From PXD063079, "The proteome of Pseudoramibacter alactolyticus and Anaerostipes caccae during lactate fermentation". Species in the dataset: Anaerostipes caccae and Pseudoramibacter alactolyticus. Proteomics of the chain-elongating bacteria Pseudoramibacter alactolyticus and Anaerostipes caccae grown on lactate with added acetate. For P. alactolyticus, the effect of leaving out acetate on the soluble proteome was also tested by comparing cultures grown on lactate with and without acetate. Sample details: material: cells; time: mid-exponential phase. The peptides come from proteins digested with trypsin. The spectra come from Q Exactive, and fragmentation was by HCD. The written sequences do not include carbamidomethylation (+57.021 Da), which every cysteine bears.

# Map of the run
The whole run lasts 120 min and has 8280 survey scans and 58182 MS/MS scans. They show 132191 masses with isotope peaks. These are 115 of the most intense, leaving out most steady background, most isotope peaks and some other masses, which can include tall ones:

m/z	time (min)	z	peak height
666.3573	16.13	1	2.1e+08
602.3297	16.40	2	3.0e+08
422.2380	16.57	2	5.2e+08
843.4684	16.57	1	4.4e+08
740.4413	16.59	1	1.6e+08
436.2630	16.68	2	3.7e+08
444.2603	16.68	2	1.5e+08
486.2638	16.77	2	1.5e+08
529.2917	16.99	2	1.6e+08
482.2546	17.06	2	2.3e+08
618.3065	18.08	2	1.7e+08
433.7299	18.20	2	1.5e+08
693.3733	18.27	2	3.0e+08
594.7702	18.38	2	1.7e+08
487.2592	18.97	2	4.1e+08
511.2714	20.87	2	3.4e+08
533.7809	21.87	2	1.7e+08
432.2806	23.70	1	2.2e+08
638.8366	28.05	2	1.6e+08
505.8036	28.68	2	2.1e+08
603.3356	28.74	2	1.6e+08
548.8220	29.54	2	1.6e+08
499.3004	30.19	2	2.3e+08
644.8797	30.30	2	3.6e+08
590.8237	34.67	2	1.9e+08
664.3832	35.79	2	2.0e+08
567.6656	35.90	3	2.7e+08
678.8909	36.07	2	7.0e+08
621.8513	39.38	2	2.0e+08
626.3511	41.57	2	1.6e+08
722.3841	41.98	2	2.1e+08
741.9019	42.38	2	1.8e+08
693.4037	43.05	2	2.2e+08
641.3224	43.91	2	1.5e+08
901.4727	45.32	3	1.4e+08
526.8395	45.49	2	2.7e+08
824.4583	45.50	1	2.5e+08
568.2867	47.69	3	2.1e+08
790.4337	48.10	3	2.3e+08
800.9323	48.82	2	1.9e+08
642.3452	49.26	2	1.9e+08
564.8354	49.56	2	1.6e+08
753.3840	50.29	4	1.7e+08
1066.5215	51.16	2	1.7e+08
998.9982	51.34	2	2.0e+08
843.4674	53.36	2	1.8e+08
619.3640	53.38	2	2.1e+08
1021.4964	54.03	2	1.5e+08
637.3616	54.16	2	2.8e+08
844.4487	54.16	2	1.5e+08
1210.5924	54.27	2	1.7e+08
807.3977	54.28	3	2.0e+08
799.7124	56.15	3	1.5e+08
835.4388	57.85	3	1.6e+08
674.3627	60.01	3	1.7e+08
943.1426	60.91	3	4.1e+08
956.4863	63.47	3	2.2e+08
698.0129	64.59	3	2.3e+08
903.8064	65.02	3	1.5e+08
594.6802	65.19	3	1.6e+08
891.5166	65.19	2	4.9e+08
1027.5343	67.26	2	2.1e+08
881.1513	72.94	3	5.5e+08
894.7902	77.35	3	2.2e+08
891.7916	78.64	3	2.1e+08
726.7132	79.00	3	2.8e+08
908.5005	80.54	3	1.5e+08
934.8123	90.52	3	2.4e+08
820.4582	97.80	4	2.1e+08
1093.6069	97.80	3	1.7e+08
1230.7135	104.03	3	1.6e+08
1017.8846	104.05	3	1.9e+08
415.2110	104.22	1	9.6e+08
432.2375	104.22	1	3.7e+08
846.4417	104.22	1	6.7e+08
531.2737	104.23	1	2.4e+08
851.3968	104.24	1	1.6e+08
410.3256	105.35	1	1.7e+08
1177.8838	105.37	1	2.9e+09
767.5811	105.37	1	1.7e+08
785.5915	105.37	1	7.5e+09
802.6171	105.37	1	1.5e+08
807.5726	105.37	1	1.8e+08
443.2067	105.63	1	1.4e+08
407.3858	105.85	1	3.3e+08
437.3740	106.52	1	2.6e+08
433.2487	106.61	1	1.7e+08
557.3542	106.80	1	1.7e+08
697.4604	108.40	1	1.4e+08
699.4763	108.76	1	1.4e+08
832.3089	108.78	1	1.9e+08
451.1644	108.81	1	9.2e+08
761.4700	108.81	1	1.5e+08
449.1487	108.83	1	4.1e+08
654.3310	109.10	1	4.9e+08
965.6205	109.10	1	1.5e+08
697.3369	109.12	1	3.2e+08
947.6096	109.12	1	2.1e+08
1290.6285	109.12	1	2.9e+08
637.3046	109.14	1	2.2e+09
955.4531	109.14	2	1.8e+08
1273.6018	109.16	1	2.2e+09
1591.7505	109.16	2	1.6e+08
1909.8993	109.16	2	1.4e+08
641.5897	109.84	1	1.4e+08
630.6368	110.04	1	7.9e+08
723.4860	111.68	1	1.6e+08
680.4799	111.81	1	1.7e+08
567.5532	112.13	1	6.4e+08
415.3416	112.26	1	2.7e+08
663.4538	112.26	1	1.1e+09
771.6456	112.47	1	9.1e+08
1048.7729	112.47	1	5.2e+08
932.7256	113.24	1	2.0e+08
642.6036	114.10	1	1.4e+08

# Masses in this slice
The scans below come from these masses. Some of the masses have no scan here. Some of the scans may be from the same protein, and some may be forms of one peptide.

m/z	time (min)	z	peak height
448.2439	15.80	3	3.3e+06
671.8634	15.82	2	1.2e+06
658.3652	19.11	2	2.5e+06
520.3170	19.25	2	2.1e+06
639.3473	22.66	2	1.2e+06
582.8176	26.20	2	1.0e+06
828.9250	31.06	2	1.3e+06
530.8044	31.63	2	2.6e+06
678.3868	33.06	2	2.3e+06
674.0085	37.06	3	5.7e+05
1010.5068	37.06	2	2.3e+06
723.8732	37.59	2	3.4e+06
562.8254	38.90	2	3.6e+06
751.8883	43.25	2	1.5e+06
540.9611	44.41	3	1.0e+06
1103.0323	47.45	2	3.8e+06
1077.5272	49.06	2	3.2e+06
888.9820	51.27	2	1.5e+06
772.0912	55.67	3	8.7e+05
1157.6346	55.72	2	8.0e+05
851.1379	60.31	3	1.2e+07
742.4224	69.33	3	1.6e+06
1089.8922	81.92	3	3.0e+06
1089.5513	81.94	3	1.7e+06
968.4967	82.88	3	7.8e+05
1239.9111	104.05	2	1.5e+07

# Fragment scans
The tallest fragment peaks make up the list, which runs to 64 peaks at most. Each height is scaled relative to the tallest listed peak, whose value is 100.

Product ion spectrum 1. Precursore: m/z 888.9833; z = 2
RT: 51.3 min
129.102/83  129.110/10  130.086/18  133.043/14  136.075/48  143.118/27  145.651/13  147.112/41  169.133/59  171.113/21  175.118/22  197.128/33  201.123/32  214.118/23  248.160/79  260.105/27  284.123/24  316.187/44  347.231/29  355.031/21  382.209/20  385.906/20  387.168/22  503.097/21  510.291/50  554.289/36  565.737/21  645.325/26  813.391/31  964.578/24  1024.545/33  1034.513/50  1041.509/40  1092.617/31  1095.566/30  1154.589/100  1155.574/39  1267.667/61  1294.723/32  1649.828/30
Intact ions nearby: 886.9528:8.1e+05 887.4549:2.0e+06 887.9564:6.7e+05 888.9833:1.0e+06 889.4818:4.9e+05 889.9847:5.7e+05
Identified fragments:
mz,ion
147.11,y1
248.16,y2
347.23,y3
510.29,y4
964.58,y8
1092.62,y9
1294.72,y11
554.29,b6
813.39,b8
1041.51,b10
1154.59,b11
1267.67,b12
129.10,y1-H2O
130.09,y1-NH3
201.12,int. VT
214.12,int. AAA
260.11,int. MQ
284.12,int. PDA
136.08,imm Y
Ranked matches:
  KPDAAAMQDLLIYVTK (99%)
From: Hydroxylamine reductase (hcp, E6MEI8)

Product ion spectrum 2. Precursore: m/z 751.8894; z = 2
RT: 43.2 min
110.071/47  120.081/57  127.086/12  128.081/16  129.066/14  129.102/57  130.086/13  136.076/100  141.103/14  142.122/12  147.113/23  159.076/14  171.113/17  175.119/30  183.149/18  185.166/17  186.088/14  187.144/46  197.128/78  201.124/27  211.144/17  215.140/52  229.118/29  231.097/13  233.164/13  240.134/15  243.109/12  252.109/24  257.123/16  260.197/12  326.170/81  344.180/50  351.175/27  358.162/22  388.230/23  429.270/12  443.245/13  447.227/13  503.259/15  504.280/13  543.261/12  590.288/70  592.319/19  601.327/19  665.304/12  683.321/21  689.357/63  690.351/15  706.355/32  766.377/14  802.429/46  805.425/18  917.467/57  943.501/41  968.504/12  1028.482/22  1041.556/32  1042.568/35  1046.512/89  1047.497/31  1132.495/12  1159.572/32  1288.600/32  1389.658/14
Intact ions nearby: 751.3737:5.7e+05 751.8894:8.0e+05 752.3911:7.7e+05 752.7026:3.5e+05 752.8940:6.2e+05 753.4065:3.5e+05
Identified fragments:
mz,ion
175.12,y1
388.23,y3
503.26,y4
590.29,y5
689.36,y6
917.47,y8
1046.51,y9
215.14,b2
344.18,b3
197.13,b2-H2O
326.17,b3-H2O
683.32,b6-H2O
187.14,a2
201.12,int. DL-CO
229.12,int. DL
231.10,int. TE
358.16,int. IED
Ranked matches:
  ITEIEDLVSDVNR (99%)
From: Pyruvate kinase (pyk, E6MFV3)

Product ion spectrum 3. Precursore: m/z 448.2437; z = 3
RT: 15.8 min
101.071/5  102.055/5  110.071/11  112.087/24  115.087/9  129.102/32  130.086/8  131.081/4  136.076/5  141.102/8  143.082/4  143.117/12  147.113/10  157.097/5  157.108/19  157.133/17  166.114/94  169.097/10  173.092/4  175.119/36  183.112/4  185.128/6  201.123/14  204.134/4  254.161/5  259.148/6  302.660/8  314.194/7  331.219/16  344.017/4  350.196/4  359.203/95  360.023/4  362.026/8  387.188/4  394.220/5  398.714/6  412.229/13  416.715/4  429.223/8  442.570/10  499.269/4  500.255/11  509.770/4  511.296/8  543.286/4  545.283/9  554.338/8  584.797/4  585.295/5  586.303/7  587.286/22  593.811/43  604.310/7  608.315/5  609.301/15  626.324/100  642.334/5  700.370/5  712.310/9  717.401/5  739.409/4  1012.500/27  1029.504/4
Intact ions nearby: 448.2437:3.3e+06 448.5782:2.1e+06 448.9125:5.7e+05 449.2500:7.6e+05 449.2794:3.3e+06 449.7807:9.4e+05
Identified fragments:
mz,ion
175.12,y1
331.22,y2
166.11,y2++
259.15,y4++
604.31,y5
302.66,y5++
717.40,y6
359.20,y6++
416.72,y7++
509.77,y9++
545.28,y10++
593.81,y11++
254.16,b2
412.23,b4
511.30,b5
626.32,b6
739.41,b7
1012.50,b10
584.80,b11++
157.11,y1-H2O
314.19,y2-NH3
429.22,y3-NH3
499.27,y4-H2O
500.26,y4-NH3
586.30,y5-H2O
587.29,y5-NH3
700.37,y6-NH3
350.20,y6-H2O++
585.30,y11-NH3++
394.22,b4-H2O
608.32,b6-H2O
609.30,b6-NH3
442.57,parent-NH3+++
141.10,int. PA-CO
169.10,int. PA
183.11,int. IS-H2O
201.12,int. IS
387.19,int. DISA
112.09,imm R-NH3
Ranked matches:
  RPASVDISADRR (99%)
From: Uncharacterized protein (HMP0721_1224, E6MGU1)

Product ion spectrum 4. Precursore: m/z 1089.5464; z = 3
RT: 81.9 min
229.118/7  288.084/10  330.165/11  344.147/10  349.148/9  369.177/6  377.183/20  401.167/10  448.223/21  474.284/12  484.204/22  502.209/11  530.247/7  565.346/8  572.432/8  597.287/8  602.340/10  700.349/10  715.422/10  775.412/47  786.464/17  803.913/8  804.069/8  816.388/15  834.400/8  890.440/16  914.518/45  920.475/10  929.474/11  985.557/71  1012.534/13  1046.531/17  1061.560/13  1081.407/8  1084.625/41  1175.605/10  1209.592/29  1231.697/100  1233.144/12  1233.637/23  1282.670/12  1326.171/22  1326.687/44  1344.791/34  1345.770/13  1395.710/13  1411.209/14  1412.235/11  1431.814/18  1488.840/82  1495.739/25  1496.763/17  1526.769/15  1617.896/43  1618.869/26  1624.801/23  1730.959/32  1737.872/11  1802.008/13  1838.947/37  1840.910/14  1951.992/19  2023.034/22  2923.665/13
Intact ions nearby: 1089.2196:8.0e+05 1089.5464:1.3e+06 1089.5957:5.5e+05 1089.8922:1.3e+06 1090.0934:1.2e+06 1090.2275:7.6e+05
Identified fragments:
mz,ion
775.41,y7
890.44,y8
1046.53,y10
1209.59,y11
1495.74,y14
1624.80,y15
1737.87,y16
1838.95,y17
1951.99,y18
2023.03,y19
1061.56,y20++
1175.61,y22++
1233.14,y23++
1282.67,y24++
1326.17,y25++
1411.21,y27++
330.17,b3
502.21,b5
803.91,y15-H2O++
484.20,b5-H2O
597.29,b6-H2O
288.08,int. DDG
344.15,int. LDD
401.17,int. LDDG
1233.64,y23++ isotope
Ranked matches:
  TLDDGLSVDDLVALTLETGKYGVDGMALLDR isolated at M+1 (90%)
From: Hydroxylamine reductase (hcp, E6MEI8)

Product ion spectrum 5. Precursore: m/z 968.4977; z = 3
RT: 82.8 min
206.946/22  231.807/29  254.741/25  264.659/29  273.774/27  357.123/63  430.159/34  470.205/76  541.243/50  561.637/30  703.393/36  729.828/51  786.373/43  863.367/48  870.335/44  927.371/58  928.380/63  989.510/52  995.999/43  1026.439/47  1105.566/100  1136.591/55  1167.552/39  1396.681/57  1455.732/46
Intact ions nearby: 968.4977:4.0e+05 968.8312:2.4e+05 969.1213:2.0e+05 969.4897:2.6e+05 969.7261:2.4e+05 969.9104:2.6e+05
Identified fragments: none
Ranked matches: none found

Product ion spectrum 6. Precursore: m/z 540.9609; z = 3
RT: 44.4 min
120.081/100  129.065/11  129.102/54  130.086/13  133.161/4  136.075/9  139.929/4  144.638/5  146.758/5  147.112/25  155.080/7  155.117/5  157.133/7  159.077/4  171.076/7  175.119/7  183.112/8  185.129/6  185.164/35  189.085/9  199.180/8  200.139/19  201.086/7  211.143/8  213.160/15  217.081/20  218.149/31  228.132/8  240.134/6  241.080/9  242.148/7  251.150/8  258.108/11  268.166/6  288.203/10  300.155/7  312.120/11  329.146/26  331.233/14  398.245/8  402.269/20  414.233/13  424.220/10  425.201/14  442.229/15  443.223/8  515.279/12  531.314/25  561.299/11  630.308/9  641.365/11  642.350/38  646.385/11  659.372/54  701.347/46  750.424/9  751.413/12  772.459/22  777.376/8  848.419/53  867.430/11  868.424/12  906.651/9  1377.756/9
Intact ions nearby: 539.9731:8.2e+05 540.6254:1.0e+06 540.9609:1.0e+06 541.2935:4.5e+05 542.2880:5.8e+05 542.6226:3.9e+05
Identified fragments:
mz,ion
147.11,y1
218.15,y2
331.23,y3
402.27,y4
531.31,y5
659.37,y6
772.46,y7
217.08,b2
515.28,b5
630.31,b6
701.35,b7
848.42,b8
129.10,y1-H2O
130.09,y1-NH3
200.14,y2-H2O
641.37,y6-H2O
642.35,y6-NH3
189.09,a2
157.13,int. AL-CO
185.13,int. AL
201.09,int. EA
242.15,int. IQ
258.11,int. QE
329.15,int. QEA
414.23,int. DAKV
442.23,int. IQEA
120.08,imm F
Ranked matches:
  TDAKVDAFIQEALAK isolated at M+1 (99%)
From: Hydroxylamine reductase (hcp, E6MEI8)

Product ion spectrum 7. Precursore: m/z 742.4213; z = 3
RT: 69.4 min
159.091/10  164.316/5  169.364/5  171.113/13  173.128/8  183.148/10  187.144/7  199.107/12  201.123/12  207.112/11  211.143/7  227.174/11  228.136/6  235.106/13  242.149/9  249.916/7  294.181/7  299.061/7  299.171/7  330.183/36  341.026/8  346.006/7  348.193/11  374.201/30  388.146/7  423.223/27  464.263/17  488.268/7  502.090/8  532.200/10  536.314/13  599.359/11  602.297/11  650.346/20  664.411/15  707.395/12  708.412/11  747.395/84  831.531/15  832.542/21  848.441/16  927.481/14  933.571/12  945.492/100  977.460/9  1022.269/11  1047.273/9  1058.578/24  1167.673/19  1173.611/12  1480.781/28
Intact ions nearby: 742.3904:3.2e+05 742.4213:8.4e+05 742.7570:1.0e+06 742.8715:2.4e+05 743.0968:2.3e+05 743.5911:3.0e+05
Identified fragments:
mz,ion
464.26,y4
650.35,y5
747.40,y6
374.20,y6++
848.44,y7
945.49,y8
1058.58,y9
1173.61,y10
1480.78,y13
235.11,b2
348.19,b3
1167.67,b11
927.48,y8-H2O
330.18,b3-H2O
599.36,b6-H2O
207.11,a2
171.11,int. LG
173.13,int. SI-CO
183.15,int. PI-CO
199.11,int. PT
201.12,int. SI
211.14,int. PI
227.17,int. IL
423.22,int. PPID
159.09,imm W
Ranked matches:
  FSILGVKPPIDIPTPWAFAR (99%)
From: 4-diphosphocytidyl-2-C-methyl-D-erythritol kinase (ispE, E6MH47)

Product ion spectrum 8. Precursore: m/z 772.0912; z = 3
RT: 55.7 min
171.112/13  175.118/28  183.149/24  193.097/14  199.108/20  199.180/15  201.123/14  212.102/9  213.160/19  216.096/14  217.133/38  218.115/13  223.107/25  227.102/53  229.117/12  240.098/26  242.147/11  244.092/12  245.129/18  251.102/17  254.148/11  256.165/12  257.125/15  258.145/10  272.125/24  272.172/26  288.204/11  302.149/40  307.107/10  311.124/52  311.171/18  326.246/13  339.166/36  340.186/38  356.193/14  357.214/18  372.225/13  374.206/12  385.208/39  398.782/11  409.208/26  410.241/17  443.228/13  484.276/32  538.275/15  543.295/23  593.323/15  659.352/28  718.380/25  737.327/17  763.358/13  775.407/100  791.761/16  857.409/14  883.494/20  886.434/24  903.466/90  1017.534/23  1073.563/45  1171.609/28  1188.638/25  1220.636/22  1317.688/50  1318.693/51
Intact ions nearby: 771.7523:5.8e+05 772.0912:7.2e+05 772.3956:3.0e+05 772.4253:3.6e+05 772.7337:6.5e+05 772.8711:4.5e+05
Identified fragments:
mz,ion
175.12,y1
288.20,y2
718.38,y6
775.41,y7
903.47,y8
1073.56,y10
1220.64,y11
1317.69,y12
659.35,y12++
272.13,b3
385.21,b4
484.28,b5
883.49,b10
372.23,y3-NH3
886.43,y8-NH3
443.23,y8-H2O++
357.21,a4
216.10,int. SAG
242.15,int. AGL
302.15,int. PFG
326.25,int. LVI
356.19,int. GIQG
543.30,int. PFGIQ
1318.69,y12 isotope
Ranked matches:
  VGDLVIASAGLPFGIQGNTNTIR isolated at M+1 (99%)
From: Pyruvate kinase (pyk, E6MFV3)

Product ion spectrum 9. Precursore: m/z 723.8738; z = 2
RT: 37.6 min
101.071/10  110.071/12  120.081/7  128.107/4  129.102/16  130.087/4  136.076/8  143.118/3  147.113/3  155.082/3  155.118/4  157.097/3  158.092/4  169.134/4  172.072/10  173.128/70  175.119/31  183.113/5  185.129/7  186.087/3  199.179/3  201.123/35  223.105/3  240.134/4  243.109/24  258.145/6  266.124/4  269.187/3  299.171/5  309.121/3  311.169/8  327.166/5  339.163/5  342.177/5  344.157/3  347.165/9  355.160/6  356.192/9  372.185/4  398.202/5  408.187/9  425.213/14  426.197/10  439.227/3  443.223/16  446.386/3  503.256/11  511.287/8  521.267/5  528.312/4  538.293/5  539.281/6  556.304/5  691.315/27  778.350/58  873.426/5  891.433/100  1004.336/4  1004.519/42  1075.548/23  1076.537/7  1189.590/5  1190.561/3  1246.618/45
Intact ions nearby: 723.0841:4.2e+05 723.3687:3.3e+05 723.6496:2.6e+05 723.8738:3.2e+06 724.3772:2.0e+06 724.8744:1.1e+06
Identified fragments:
mz,ion
175.12,y1
347.17,y3
503.26,y5
691.32,y7
778.35,y8
891.43,y9
1004.52,y10
1075.55,y11
1189.59,y12
1246.62,y13
201.12,b2
258.15,b3
372.19,b4
443.22,b5
556.30,b6
158.09,y1-NH3
873.43,y9-H2O
183.11,b2-H2O
240.13,b3-H2O
355.16,b4-NH3
425.21,b5-H2O
426.20,b5-NH3
538.29,b6-H2O
539.28,b6-NH3
173.13,a2
528.31,a6
129.10,int. VG-CO
157.10,int. VG
172.07,int. GN
185.13,int. AI
186.09,int. NA
243.11,int. GNA
299.17,int. NAI
342.18,int. VGNA
356.19,int. GNAI
Ranked matches:
  TVGNAILSGMGVGDR (99%)
From: Pyruvate kinase (pyk, E6MFV3)

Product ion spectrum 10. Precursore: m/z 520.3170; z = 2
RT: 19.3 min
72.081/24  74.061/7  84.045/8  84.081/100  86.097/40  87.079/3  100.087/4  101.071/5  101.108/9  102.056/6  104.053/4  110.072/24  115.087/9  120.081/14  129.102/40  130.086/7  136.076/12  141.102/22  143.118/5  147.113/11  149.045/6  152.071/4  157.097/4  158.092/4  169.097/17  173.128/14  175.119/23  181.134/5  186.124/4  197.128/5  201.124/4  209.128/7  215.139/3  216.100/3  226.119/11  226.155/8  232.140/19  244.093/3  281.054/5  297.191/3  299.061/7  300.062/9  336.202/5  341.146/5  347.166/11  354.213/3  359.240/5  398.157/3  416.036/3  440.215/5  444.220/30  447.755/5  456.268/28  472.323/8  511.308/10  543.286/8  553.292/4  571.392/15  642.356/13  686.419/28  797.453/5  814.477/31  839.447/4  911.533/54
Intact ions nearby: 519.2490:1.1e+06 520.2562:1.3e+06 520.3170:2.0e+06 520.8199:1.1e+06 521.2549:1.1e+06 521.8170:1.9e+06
Identified fragments:
mz,ion
175.12,y1
359.24,y3
472.32,y4
571.39,y5
686.42,y6
814.48,y7
911.53,y8
456.27,y8++
226.16,b2
354.21,b3
158.09,y1-NH3
797.45,y7-NH3
447.76,y8-NH3++
209.13,b2-NH3
336.20,b3-H2O
226.12,b4-H2O++
101.11,a1
511.31,parent-H2O++
216.10,int. QD-CO
244.09,int. QD
341.15,int. PQD
440.22,int. PQDV
72.08,imm V
84.05,imm Q-NH3
84.08,imm K-NH3
86.10,imm L/I
101.07,imm Q
Ranked matches:
  KPQDVIAIR (99%)
From: Pyruvate kinase (pyk, E6MFV3)

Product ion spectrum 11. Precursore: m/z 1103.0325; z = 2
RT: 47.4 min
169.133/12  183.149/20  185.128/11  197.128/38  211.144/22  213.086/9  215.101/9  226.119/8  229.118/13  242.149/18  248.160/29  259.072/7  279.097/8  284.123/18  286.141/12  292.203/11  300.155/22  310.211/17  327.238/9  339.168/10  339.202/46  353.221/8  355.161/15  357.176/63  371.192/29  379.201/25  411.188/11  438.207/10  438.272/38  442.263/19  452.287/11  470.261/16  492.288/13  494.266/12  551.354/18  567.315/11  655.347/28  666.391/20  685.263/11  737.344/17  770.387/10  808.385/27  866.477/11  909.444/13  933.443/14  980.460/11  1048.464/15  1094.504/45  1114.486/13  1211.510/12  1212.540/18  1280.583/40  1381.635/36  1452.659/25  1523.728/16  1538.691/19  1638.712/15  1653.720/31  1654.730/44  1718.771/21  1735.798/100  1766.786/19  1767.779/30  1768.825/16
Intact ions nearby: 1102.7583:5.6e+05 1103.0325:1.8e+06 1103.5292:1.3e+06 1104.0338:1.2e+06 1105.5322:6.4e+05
Identified fragments:
mz,ion
494.27,y4
737.34,y6
808.39,y7
909.44,y8
980.46,y9
1094.50,y10
1280.58,y11
1381.64,y12
1452.66,y13
1523.73,y14
1638.71,y15
1735.80,y16
242.15,b3
357.18,b4
470.26,b5
567.32,b6
1718.77,y16-NH3
339.17,b4-H2O
442.26,a5
284.12,int. PDA
286.14,int. AVD
355.16,int. PDAA
Ranked matches:
  AAVDLPDAATWNATADQFEAK (99%)
From: Hydroxylamine reductase (hcp, E6MEI8)

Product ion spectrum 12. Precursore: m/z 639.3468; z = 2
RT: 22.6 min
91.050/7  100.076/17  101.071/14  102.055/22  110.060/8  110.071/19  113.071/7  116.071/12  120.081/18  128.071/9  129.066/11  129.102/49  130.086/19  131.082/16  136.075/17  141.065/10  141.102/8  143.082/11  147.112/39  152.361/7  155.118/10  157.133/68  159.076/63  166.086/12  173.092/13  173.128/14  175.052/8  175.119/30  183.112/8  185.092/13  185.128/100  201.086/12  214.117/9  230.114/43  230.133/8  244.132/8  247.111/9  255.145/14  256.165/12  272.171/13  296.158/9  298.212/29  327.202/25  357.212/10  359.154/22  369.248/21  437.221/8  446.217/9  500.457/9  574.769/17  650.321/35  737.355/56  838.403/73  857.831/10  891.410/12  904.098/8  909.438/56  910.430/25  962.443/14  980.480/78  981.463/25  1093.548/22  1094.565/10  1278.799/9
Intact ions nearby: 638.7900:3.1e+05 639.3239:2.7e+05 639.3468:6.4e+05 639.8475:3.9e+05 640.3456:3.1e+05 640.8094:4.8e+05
Identified fragments:
mz,ion
175.12,y1
272.17,y2
650.32,y6
737.36,y7
838.40,y8
909.44,y9
980.48,y10
185.13,b2
298.21,b3
369.25,b4
255.15,y2-NH3
446.22,y9-H2O++
157.13,a2
143.08,int. AA
173.09,int. AT
256.17,int. IAA
357.21,int. IAAT
136.08,imm Y
Ranked matches:
  AIIAATSGGYTPR (99%)
From: Pyruvate kinase (pyk, E6MFV3)

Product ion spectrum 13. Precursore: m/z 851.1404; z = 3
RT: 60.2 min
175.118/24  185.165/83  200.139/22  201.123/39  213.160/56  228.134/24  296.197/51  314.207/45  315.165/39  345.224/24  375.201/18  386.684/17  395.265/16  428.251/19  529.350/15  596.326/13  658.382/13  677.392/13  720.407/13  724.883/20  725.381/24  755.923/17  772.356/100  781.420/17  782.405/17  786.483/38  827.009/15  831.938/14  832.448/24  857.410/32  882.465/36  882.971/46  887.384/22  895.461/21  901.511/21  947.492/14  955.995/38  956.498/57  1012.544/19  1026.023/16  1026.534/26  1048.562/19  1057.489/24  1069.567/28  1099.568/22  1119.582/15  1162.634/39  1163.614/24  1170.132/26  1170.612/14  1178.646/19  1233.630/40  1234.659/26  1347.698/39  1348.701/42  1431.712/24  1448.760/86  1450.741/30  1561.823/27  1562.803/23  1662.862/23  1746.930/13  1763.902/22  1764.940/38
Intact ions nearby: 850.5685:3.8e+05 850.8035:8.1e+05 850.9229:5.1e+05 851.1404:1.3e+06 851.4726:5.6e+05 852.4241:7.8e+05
Identified fragments:
mz,ion
175.12,y1
345.22,y3
529.35,y5
658.38,y6
786.48,y7
901.51,y8
1048.56,y9
1162.63,y10
1347.70,y12
1448.76,y13
724.88,y13++
1561.82,y14
781.42,y14++
1662.86,y15
831.94,y15++
1763.90,y16
882.47,y16++
956.00,y17++
1012.54,y18++
1069.57,y19++
213.16,b2
314.21,b3
1764.94,b16
1431.71,y13-NH3
947.49,y17-NH3++
296.20,b3-H2O
395.27,b4-H2O
1746.93,b16-H2O
185.17,a2
200.14,int. NL-CO
201.12,int. VT
228.13,int. NL
315.17,int. TVN
375.20,int. NLF
428.25,int. TVNL
725.38,y13++ isotope
882.97,y16++ isotope
956.50,y17++ isotope
1348.70,y12 isotope
Ranked matches:
  LVTVNLFTTITNANFDKEAIVAR isolated at M+1 (99%)
From: Hydroxylamine reductase (hcp, E6MEI8)

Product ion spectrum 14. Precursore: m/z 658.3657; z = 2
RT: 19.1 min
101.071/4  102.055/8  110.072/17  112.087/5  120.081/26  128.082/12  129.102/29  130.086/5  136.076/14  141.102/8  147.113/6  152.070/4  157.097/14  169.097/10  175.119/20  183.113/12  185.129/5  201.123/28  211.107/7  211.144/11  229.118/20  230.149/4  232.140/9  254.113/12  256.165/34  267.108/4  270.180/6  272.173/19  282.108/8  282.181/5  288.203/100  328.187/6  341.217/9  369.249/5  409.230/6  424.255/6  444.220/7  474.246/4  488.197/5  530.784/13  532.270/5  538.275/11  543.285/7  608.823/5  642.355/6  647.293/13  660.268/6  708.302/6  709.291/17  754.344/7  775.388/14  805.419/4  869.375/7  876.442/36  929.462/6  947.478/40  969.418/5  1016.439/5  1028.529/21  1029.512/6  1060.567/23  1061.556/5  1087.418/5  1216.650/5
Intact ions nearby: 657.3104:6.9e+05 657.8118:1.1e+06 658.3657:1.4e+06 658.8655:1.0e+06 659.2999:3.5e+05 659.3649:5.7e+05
Identified fragments:
mz,ion
175.12,y1
288.20,y2
532.27,y4
647.29,y5
775.39,y6
876.44,y7
947.48,y8
474.25,y8++
1060.57,y9
530.78,y9++
1216.65,y11
608.82,y11++
157.10,b2
256.17,b3
369.25,b4
1028.53,b10
929.46,y8-H2O
129.10,a2
185.13,int. LA
201.12,int. DI-CO
229.12,int. DI
230.15,int. TK
270.18,int. GVL
341.22,int. GVLA
488.20,int. KDED
102.06,imm E
112.09,imm R-NH3
Ranked matches:
  VGVLATKDEDIR (99%)
From: Hydroxylamine reductase (hcp, E6MEI8)

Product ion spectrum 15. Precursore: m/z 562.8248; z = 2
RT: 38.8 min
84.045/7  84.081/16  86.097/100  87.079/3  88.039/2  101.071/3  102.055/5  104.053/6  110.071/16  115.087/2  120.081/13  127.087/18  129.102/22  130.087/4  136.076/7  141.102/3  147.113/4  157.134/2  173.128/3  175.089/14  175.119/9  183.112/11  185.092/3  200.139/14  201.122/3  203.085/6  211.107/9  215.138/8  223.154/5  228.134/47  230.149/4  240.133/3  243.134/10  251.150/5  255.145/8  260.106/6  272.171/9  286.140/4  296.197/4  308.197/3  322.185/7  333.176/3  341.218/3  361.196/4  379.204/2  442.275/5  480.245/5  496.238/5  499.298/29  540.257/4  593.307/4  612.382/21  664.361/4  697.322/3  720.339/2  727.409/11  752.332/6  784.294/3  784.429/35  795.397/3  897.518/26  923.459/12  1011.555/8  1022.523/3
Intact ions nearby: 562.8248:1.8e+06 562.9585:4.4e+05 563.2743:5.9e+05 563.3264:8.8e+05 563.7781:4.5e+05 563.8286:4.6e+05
Identified fragments:
mz,ion
175.12,y1
272.17,y2
442.28,y4
499.30,y5
612.38,y6
727.41,y7
784.43,y8
897.52,y9
1011.56,y10
228.13,b2
341.22,b3
255.15,y2-NH3
211.11,b2-NH3
496.24,b5-NH3
200.14,a2
286.14,int. LGD
86.10,imm L/I
88.04,imm D
Ranked matches:
  LNLGDIGGIPR (99%)
From: Hydroxylamine reductase (hcp, E6MEI8)

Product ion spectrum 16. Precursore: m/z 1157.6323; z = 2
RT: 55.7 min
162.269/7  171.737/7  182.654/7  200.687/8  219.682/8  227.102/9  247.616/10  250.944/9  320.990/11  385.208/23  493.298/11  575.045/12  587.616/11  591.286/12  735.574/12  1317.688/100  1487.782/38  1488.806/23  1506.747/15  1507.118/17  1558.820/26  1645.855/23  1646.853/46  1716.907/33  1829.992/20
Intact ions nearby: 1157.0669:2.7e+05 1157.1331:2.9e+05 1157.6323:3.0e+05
Identified fragments:
mz,ion
1317.69,y12
1487.78,y14
1558.82,y15
1645.86,y16
1716.91,y17
1829.99,y18
385.21,b4
1646.85,y16 isotope
Ranked matches:
  VGDLVIASAGLPFGIQGNTNTIR isolated at M+1 (90%)
From: Pyruvate kinase (pyk, E6MFV3)

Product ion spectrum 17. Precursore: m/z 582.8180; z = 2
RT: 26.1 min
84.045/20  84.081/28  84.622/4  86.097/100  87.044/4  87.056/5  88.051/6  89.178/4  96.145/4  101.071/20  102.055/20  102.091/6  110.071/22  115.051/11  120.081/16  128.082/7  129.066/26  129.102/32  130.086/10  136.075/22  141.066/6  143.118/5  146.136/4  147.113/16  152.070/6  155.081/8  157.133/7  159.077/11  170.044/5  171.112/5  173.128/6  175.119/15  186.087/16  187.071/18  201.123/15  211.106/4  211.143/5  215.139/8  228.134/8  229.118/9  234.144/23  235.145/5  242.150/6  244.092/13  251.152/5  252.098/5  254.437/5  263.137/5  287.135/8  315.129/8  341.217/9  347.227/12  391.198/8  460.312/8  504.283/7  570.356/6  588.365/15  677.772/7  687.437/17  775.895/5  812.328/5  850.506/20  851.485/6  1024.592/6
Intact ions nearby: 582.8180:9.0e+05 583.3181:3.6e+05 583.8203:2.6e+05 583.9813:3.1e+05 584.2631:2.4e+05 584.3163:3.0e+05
Identified fragments:
mz,ion
147.11,y1
234.14,y2
347.23,y3
460.31,y4
588.37,y5
687.44,y6
850.51,y7
129.07,b2
186.09,b3
315.13,b4
129.10,y1-H2O
130.09,y1-NH3
570.36,y5-H2O
101.07,a2
287.14,a4
87.06,int. GG-CO
115.05,int. GG
159.08,int. GE-CO
173.13,int. IS-CO
187.07,int. GE
201.12,int. IS
228.13,int. VQ
235.15,int. YV-CO
242.15,int. QI
244.09,int. GGE
263.14,int. YV
341.22,int. VQI
391.20,int. YVQ
504.28,int. YVQI
84.05,imm E-H2O
84.08,imm K-NH3
86.10,imm L/I
102.06,imm E
136.08,imm Y
Ranked matches:
  AGGEYVQIISK (99%)
From: Pyruvate kinase (pyk, E6MFV3)

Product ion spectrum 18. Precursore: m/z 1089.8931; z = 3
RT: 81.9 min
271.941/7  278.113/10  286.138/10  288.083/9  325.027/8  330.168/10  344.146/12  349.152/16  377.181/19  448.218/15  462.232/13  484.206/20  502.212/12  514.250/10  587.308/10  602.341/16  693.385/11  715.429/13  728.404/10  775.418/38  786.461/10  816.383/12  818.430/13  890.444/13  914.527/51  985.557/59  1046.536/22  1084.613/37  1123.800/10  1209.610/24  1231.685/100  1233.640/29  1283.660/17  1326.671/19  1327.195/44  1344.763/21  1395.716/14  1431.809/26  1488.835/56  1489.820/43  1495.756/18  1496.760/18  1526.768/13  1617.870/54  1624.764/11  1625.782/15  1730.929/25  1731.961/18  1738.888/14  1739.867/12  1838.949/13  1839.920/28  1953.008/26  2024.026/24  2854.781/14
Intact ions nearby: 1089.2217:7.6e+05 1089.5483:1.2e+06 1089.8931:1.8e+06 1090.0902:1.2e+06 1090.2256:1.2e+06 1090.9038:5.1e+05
Identified fragments:
mz,ion
775.42,y7
890.44,y8
1046.54,y10
1209.61,y11
1495.76,y14
1838.95,y17
330.17,b3
502.21,b5
484.21,b5-H2O
1496.76,y14 isotope
Ranked matches:
  TLDDGLSVDDLVALTLETGKYGVDGMALLDR isolated at M+2 (90%)
From: Hydroxylamine reductase (hcp, E6MEI8)

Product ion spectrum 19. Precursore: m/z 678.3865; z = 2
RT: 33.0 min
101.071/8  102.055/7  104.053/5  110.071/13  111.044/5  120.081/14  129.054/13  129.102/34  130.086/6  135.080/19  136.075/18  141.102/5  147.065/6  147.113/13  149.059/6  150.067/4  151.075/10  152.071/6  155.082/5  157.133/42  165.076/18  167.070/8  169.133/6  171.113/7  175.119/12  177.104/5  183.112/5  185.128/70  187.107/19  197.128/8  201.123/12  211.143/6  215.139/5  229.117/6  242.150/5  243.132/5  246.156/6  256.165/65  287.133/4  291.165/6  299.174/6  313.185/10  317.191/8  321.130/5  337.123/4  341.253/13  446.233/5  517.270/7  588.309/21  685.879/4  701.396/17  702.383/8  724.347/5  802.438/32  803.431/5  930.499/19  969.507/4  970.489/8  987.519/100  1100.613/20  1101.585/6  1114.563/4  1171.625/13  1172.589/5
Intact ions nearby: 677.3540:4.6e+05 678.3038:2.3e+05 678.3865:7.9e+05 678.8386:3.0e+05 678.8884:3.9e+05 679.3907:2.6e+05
Identified fragments:
mz,ion
175.12,y1
246.16,y2
317.19,y3
446.23,y4
517.27,y5
588.31,y6
701.40,y7
802.44,y8
930.50,y9
987.52,y10
1100.61,y11
185.13,b2
256.17,b3
969.51,y10-H2O
970.49,y10-NH3
157.13,a2
171.11,int. IG
197.13,int. TL-H2O
215.14,int. TL
242.15,int. AIG
287.13,int. GQT
313.19,int. AAIG
101.07,imm Q
102.06,imm E
Ranked matches:
  IAAIGQTLAAEAAR (99%)
From: Dihydropyrimidinase (hydA, E6ME49)

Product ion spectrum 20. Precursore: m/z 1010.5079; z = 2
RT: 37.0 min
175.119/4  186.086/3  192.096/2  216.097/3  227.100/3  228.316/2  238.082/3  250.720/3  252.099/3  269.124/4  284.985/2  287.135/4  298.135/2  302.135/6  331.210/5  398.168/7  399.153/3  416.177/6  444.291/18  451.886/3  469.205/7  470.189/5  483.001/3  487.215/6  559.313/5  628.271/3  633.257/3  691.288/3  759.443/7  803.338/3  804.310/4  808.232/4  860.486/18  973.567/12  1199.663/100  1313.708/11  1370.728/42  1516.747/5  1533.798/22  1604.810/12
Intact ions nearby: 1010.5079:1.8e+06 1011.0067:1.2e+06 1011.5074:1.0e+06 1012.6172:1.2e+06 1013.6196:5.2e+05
Identified fragments:
mz,ion
175.12,y1
331.21,y3
444.29,y4
559.31,y5
759.44,y7
860.49,y8
973.57,y9
1199.66,y11
1313.71,y12
1370.73,y13
1533.80,y14
1604.81,y15
186.09,b2
287.14,b3
416.18,b4
487.22,b5
1516.75,y14-NH3
269.12,b3-H2O
398.17,b4-H2O
399.15,b4-NH3
469.21,b5-H2O
470.19,b5-NH3
633.26,b6-NH3
803.34,b8-H2O
804.31,b8-NH3
216.10,int. NT
227.10,int. PE
302.14,int. TEA
Ranked matches:
  ANTEAYGNPEITTVDIGVR (99%)
From: Hydroxylamine reductase (hcp, E6MEI8)

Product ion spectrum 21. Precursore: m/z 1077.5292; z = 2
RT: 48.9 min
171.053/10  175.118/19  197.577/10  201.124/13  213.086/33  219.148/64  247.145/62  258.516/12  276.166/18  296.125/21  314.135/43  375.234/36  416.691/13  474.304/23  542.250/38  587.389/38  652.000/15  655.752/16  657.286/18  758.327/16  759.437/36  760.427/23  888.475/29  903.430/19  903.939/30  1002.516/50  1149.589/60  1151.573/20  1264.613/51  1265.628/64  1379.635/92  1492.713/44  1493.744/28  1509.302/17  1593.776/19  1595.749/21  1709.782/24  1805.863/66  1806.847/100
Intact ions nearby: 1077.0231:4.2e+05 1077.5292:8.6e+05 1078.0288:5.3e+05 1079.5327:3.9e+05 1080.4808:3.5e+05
Identified fragments:
mz,ion
175.12,y1
276.17,y2
375.23,y3
474.30,y4
587.39,y5
759.44,y7
888.48,y8
1002.52,y9
1149.59,y10
1264.61,y11
1379.64,y12
1492.71,y13
1593.78,y14
1805.86,y16
903.43,y16++
247.15,b2
219.15,a2
201.12,int. VT
213.09,int. PD
296.13,int. TPD-H2O
314.14,int. TPD
903.94,y16++ isotope
Ranked matches:
  FVTPDTLDDFNEGDIVVTR isolated at M+1 (99%)
From: Pyruvate kinase (pyk, E6MFV3)

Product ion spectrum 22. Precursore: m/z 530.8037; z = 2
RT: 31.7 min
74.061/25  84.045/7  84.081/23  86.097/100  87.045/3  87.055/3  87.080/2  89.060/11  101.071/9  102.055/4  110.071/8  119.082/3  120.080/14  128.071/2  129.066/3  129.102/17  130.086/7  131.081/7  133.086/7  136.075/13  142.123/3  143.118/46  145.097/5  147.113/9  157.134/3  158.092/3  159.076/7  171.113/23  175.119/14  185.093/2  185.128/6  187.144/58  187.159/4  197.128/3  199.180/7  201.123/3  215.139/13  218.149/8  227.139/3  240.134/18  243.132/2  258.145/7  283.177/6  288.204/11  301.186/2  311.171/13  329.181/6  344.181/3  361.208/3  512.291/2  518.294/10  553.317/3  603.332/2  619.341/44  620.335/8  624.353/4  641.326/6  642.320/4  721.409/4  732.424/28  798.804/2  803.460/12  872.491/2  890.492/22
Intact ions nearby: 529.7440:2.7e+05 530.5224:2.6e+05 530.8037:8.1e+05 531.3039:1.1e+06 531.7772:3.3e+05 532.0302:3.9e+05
Identified fragments:
mz,ion
175.12,y1
288.20,y2
518.29,y4
619.34,y5
732.42,y6
803.46,y7
890.49,y8
171.11,b2
258.15,b3
329.18,b4
158.09,y1-NH3
240.13,b3-H2O
311.17,b4-H2O
143.12,a2
301.19,a4
131.08,int. SA-CO
157.13,int. AI-CO
159.08,int. SA
185.13,int. AI
187.14,int. IT-CO
197.13,int. IT-H2O
201.12,int. LS
215.14,int. IT
243.13,int. EL
344.18,int. TEL
74.06,imm T
84.05,imm E-H2O
86.10,imm L/I
102.06,imm E
Ranked matches:
  GLSAITTELR (99%)
From: Hydroxylamine reductase (hcp, E6MEI8)

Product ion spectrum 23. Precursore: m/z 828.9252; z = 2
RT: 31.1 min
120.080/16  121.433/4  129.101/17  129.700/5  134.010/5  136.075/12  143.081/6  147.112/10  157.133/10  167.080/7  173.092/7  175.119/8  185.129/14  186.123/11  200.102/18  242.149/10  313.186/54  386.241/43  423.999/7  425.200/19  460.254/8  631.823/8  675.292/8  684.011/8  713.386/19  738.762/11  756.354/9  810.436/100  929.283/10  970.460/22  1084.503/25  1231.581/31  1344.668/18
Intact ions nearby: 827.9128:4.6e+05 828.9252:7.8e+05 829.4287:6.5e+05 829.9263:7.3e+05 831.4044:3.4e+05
Identified fragments:
mz,ion
147.11,y1
386.24,y4
713.39,y7
810.44,y8
970.46,y9
1084.50,y10
1231.58,y11
1344.67,y12
185.13,b2
313.19,b3
129.10,y1-H2O
157.13,a2
143.08,int. AA
200.10,int. AQ
242.15,int. QL
460.25,int. AQLF
120.08,imm F
Ranked matches:
  IAQLFNCPPTEPAAK (99%)
From: Uncharacterized protein (HMP0721_1224, E6MGU1)

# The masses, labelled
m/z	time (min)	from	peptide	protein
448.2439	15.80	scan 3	RPASVDISADRR	Uncharacterized protein (E6MGU1)
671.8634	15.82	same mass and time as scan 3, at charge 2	RPASVDISADRR	Uncharacterized protein (E6MGU1)
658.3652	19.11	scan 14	VGVLATKDEDIR	hcp
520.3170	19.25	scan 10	KPQDVIAIR	pyk
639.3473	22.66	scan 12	AIIAATSGGYTPR	pyk
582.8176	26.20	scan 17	AGGEYVQIISK	pyk
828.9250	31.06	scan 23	IAQLFNCPPTEPAAK	Uncharacterized protein (E6MGU1)
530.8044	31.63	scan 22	GLSAITTELR	hcp
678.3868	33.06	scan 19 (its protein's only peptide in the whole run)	IAAIGQTLAAEAAR	hydA (rests on one peptide)
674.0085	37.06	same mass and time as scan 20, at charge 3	ANTEAYGNPEITTVDIGVR	hcp
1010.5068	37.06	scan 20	ANTEAYGNPEITTVDIGVR	hcp
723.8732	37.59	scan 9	TVGNAILSGMGVGDR	pyk
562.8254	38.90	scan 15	LNLGDIGGIPR	hcp
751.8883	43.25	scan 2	ITEIEDLVSDVNR	pyk
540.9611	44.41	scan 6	TDAKVDAFIQEALAK isolated at M+1	hcp
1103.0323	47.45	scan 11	AAVDLPDAATWNATADQFEAK	hcp
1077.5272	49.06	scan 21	FVTPDTLDDFNEGDIVVTR isolated at M+1	pyk
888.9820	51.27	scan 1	KPDAAAMQDLLIYVTK	hcp
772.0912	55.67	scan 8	VGDLVIASAGLPFGIQGNTNTIR isolated at M+1	pyk
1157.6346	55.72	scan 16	VGDLVIASAGLPFGIQGNTNTIR isolated at M+1	pyk
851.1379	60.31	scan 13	LVTVNLFTTITNANFDKEAIVAR isolated at M+1	hcp
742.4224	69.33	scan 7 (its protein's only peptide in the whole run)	FSILGVKPPIDIPTPWAFAR	ispE (rests on one peptide)
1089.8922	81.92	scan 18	TLDDGLSVDDLVALTLETGKYGVDGMALLDR isolated at M+2	hcp
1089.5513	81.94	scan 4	TLDDGLSVDDLVALTLETGKYGVDGMALLDR isolated at M+1	hcp
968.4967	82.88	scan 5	unknown	-
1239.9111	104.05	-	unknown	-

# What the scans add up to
- Scans 1, 4, 6, 11, 13, 14, 15, 18, 20 and 22: 9 peptides of Hydroxylamine reductase (hcp, E6MEI8). These scans cover residues 30-55, 68-90, 107-127, 133-144, 170-234 and 439-449 of its 550 residues.
- Scans 2, 8, 9, 10, 12, 16, 17 and 21: 7 peptides of Pyruvate kinase (pyk, E6MFV3). These scans cover residues 200-208, 214-224, 377-389, 427-439, 449-471, 474-488 and 496-514 of its 588 residues.
- Scans 3 and 23: 2 peptides of Uncharacterized protein (HMP0721_1224, E6MGU1). These scans cover residues 503-529 of its 580 residues.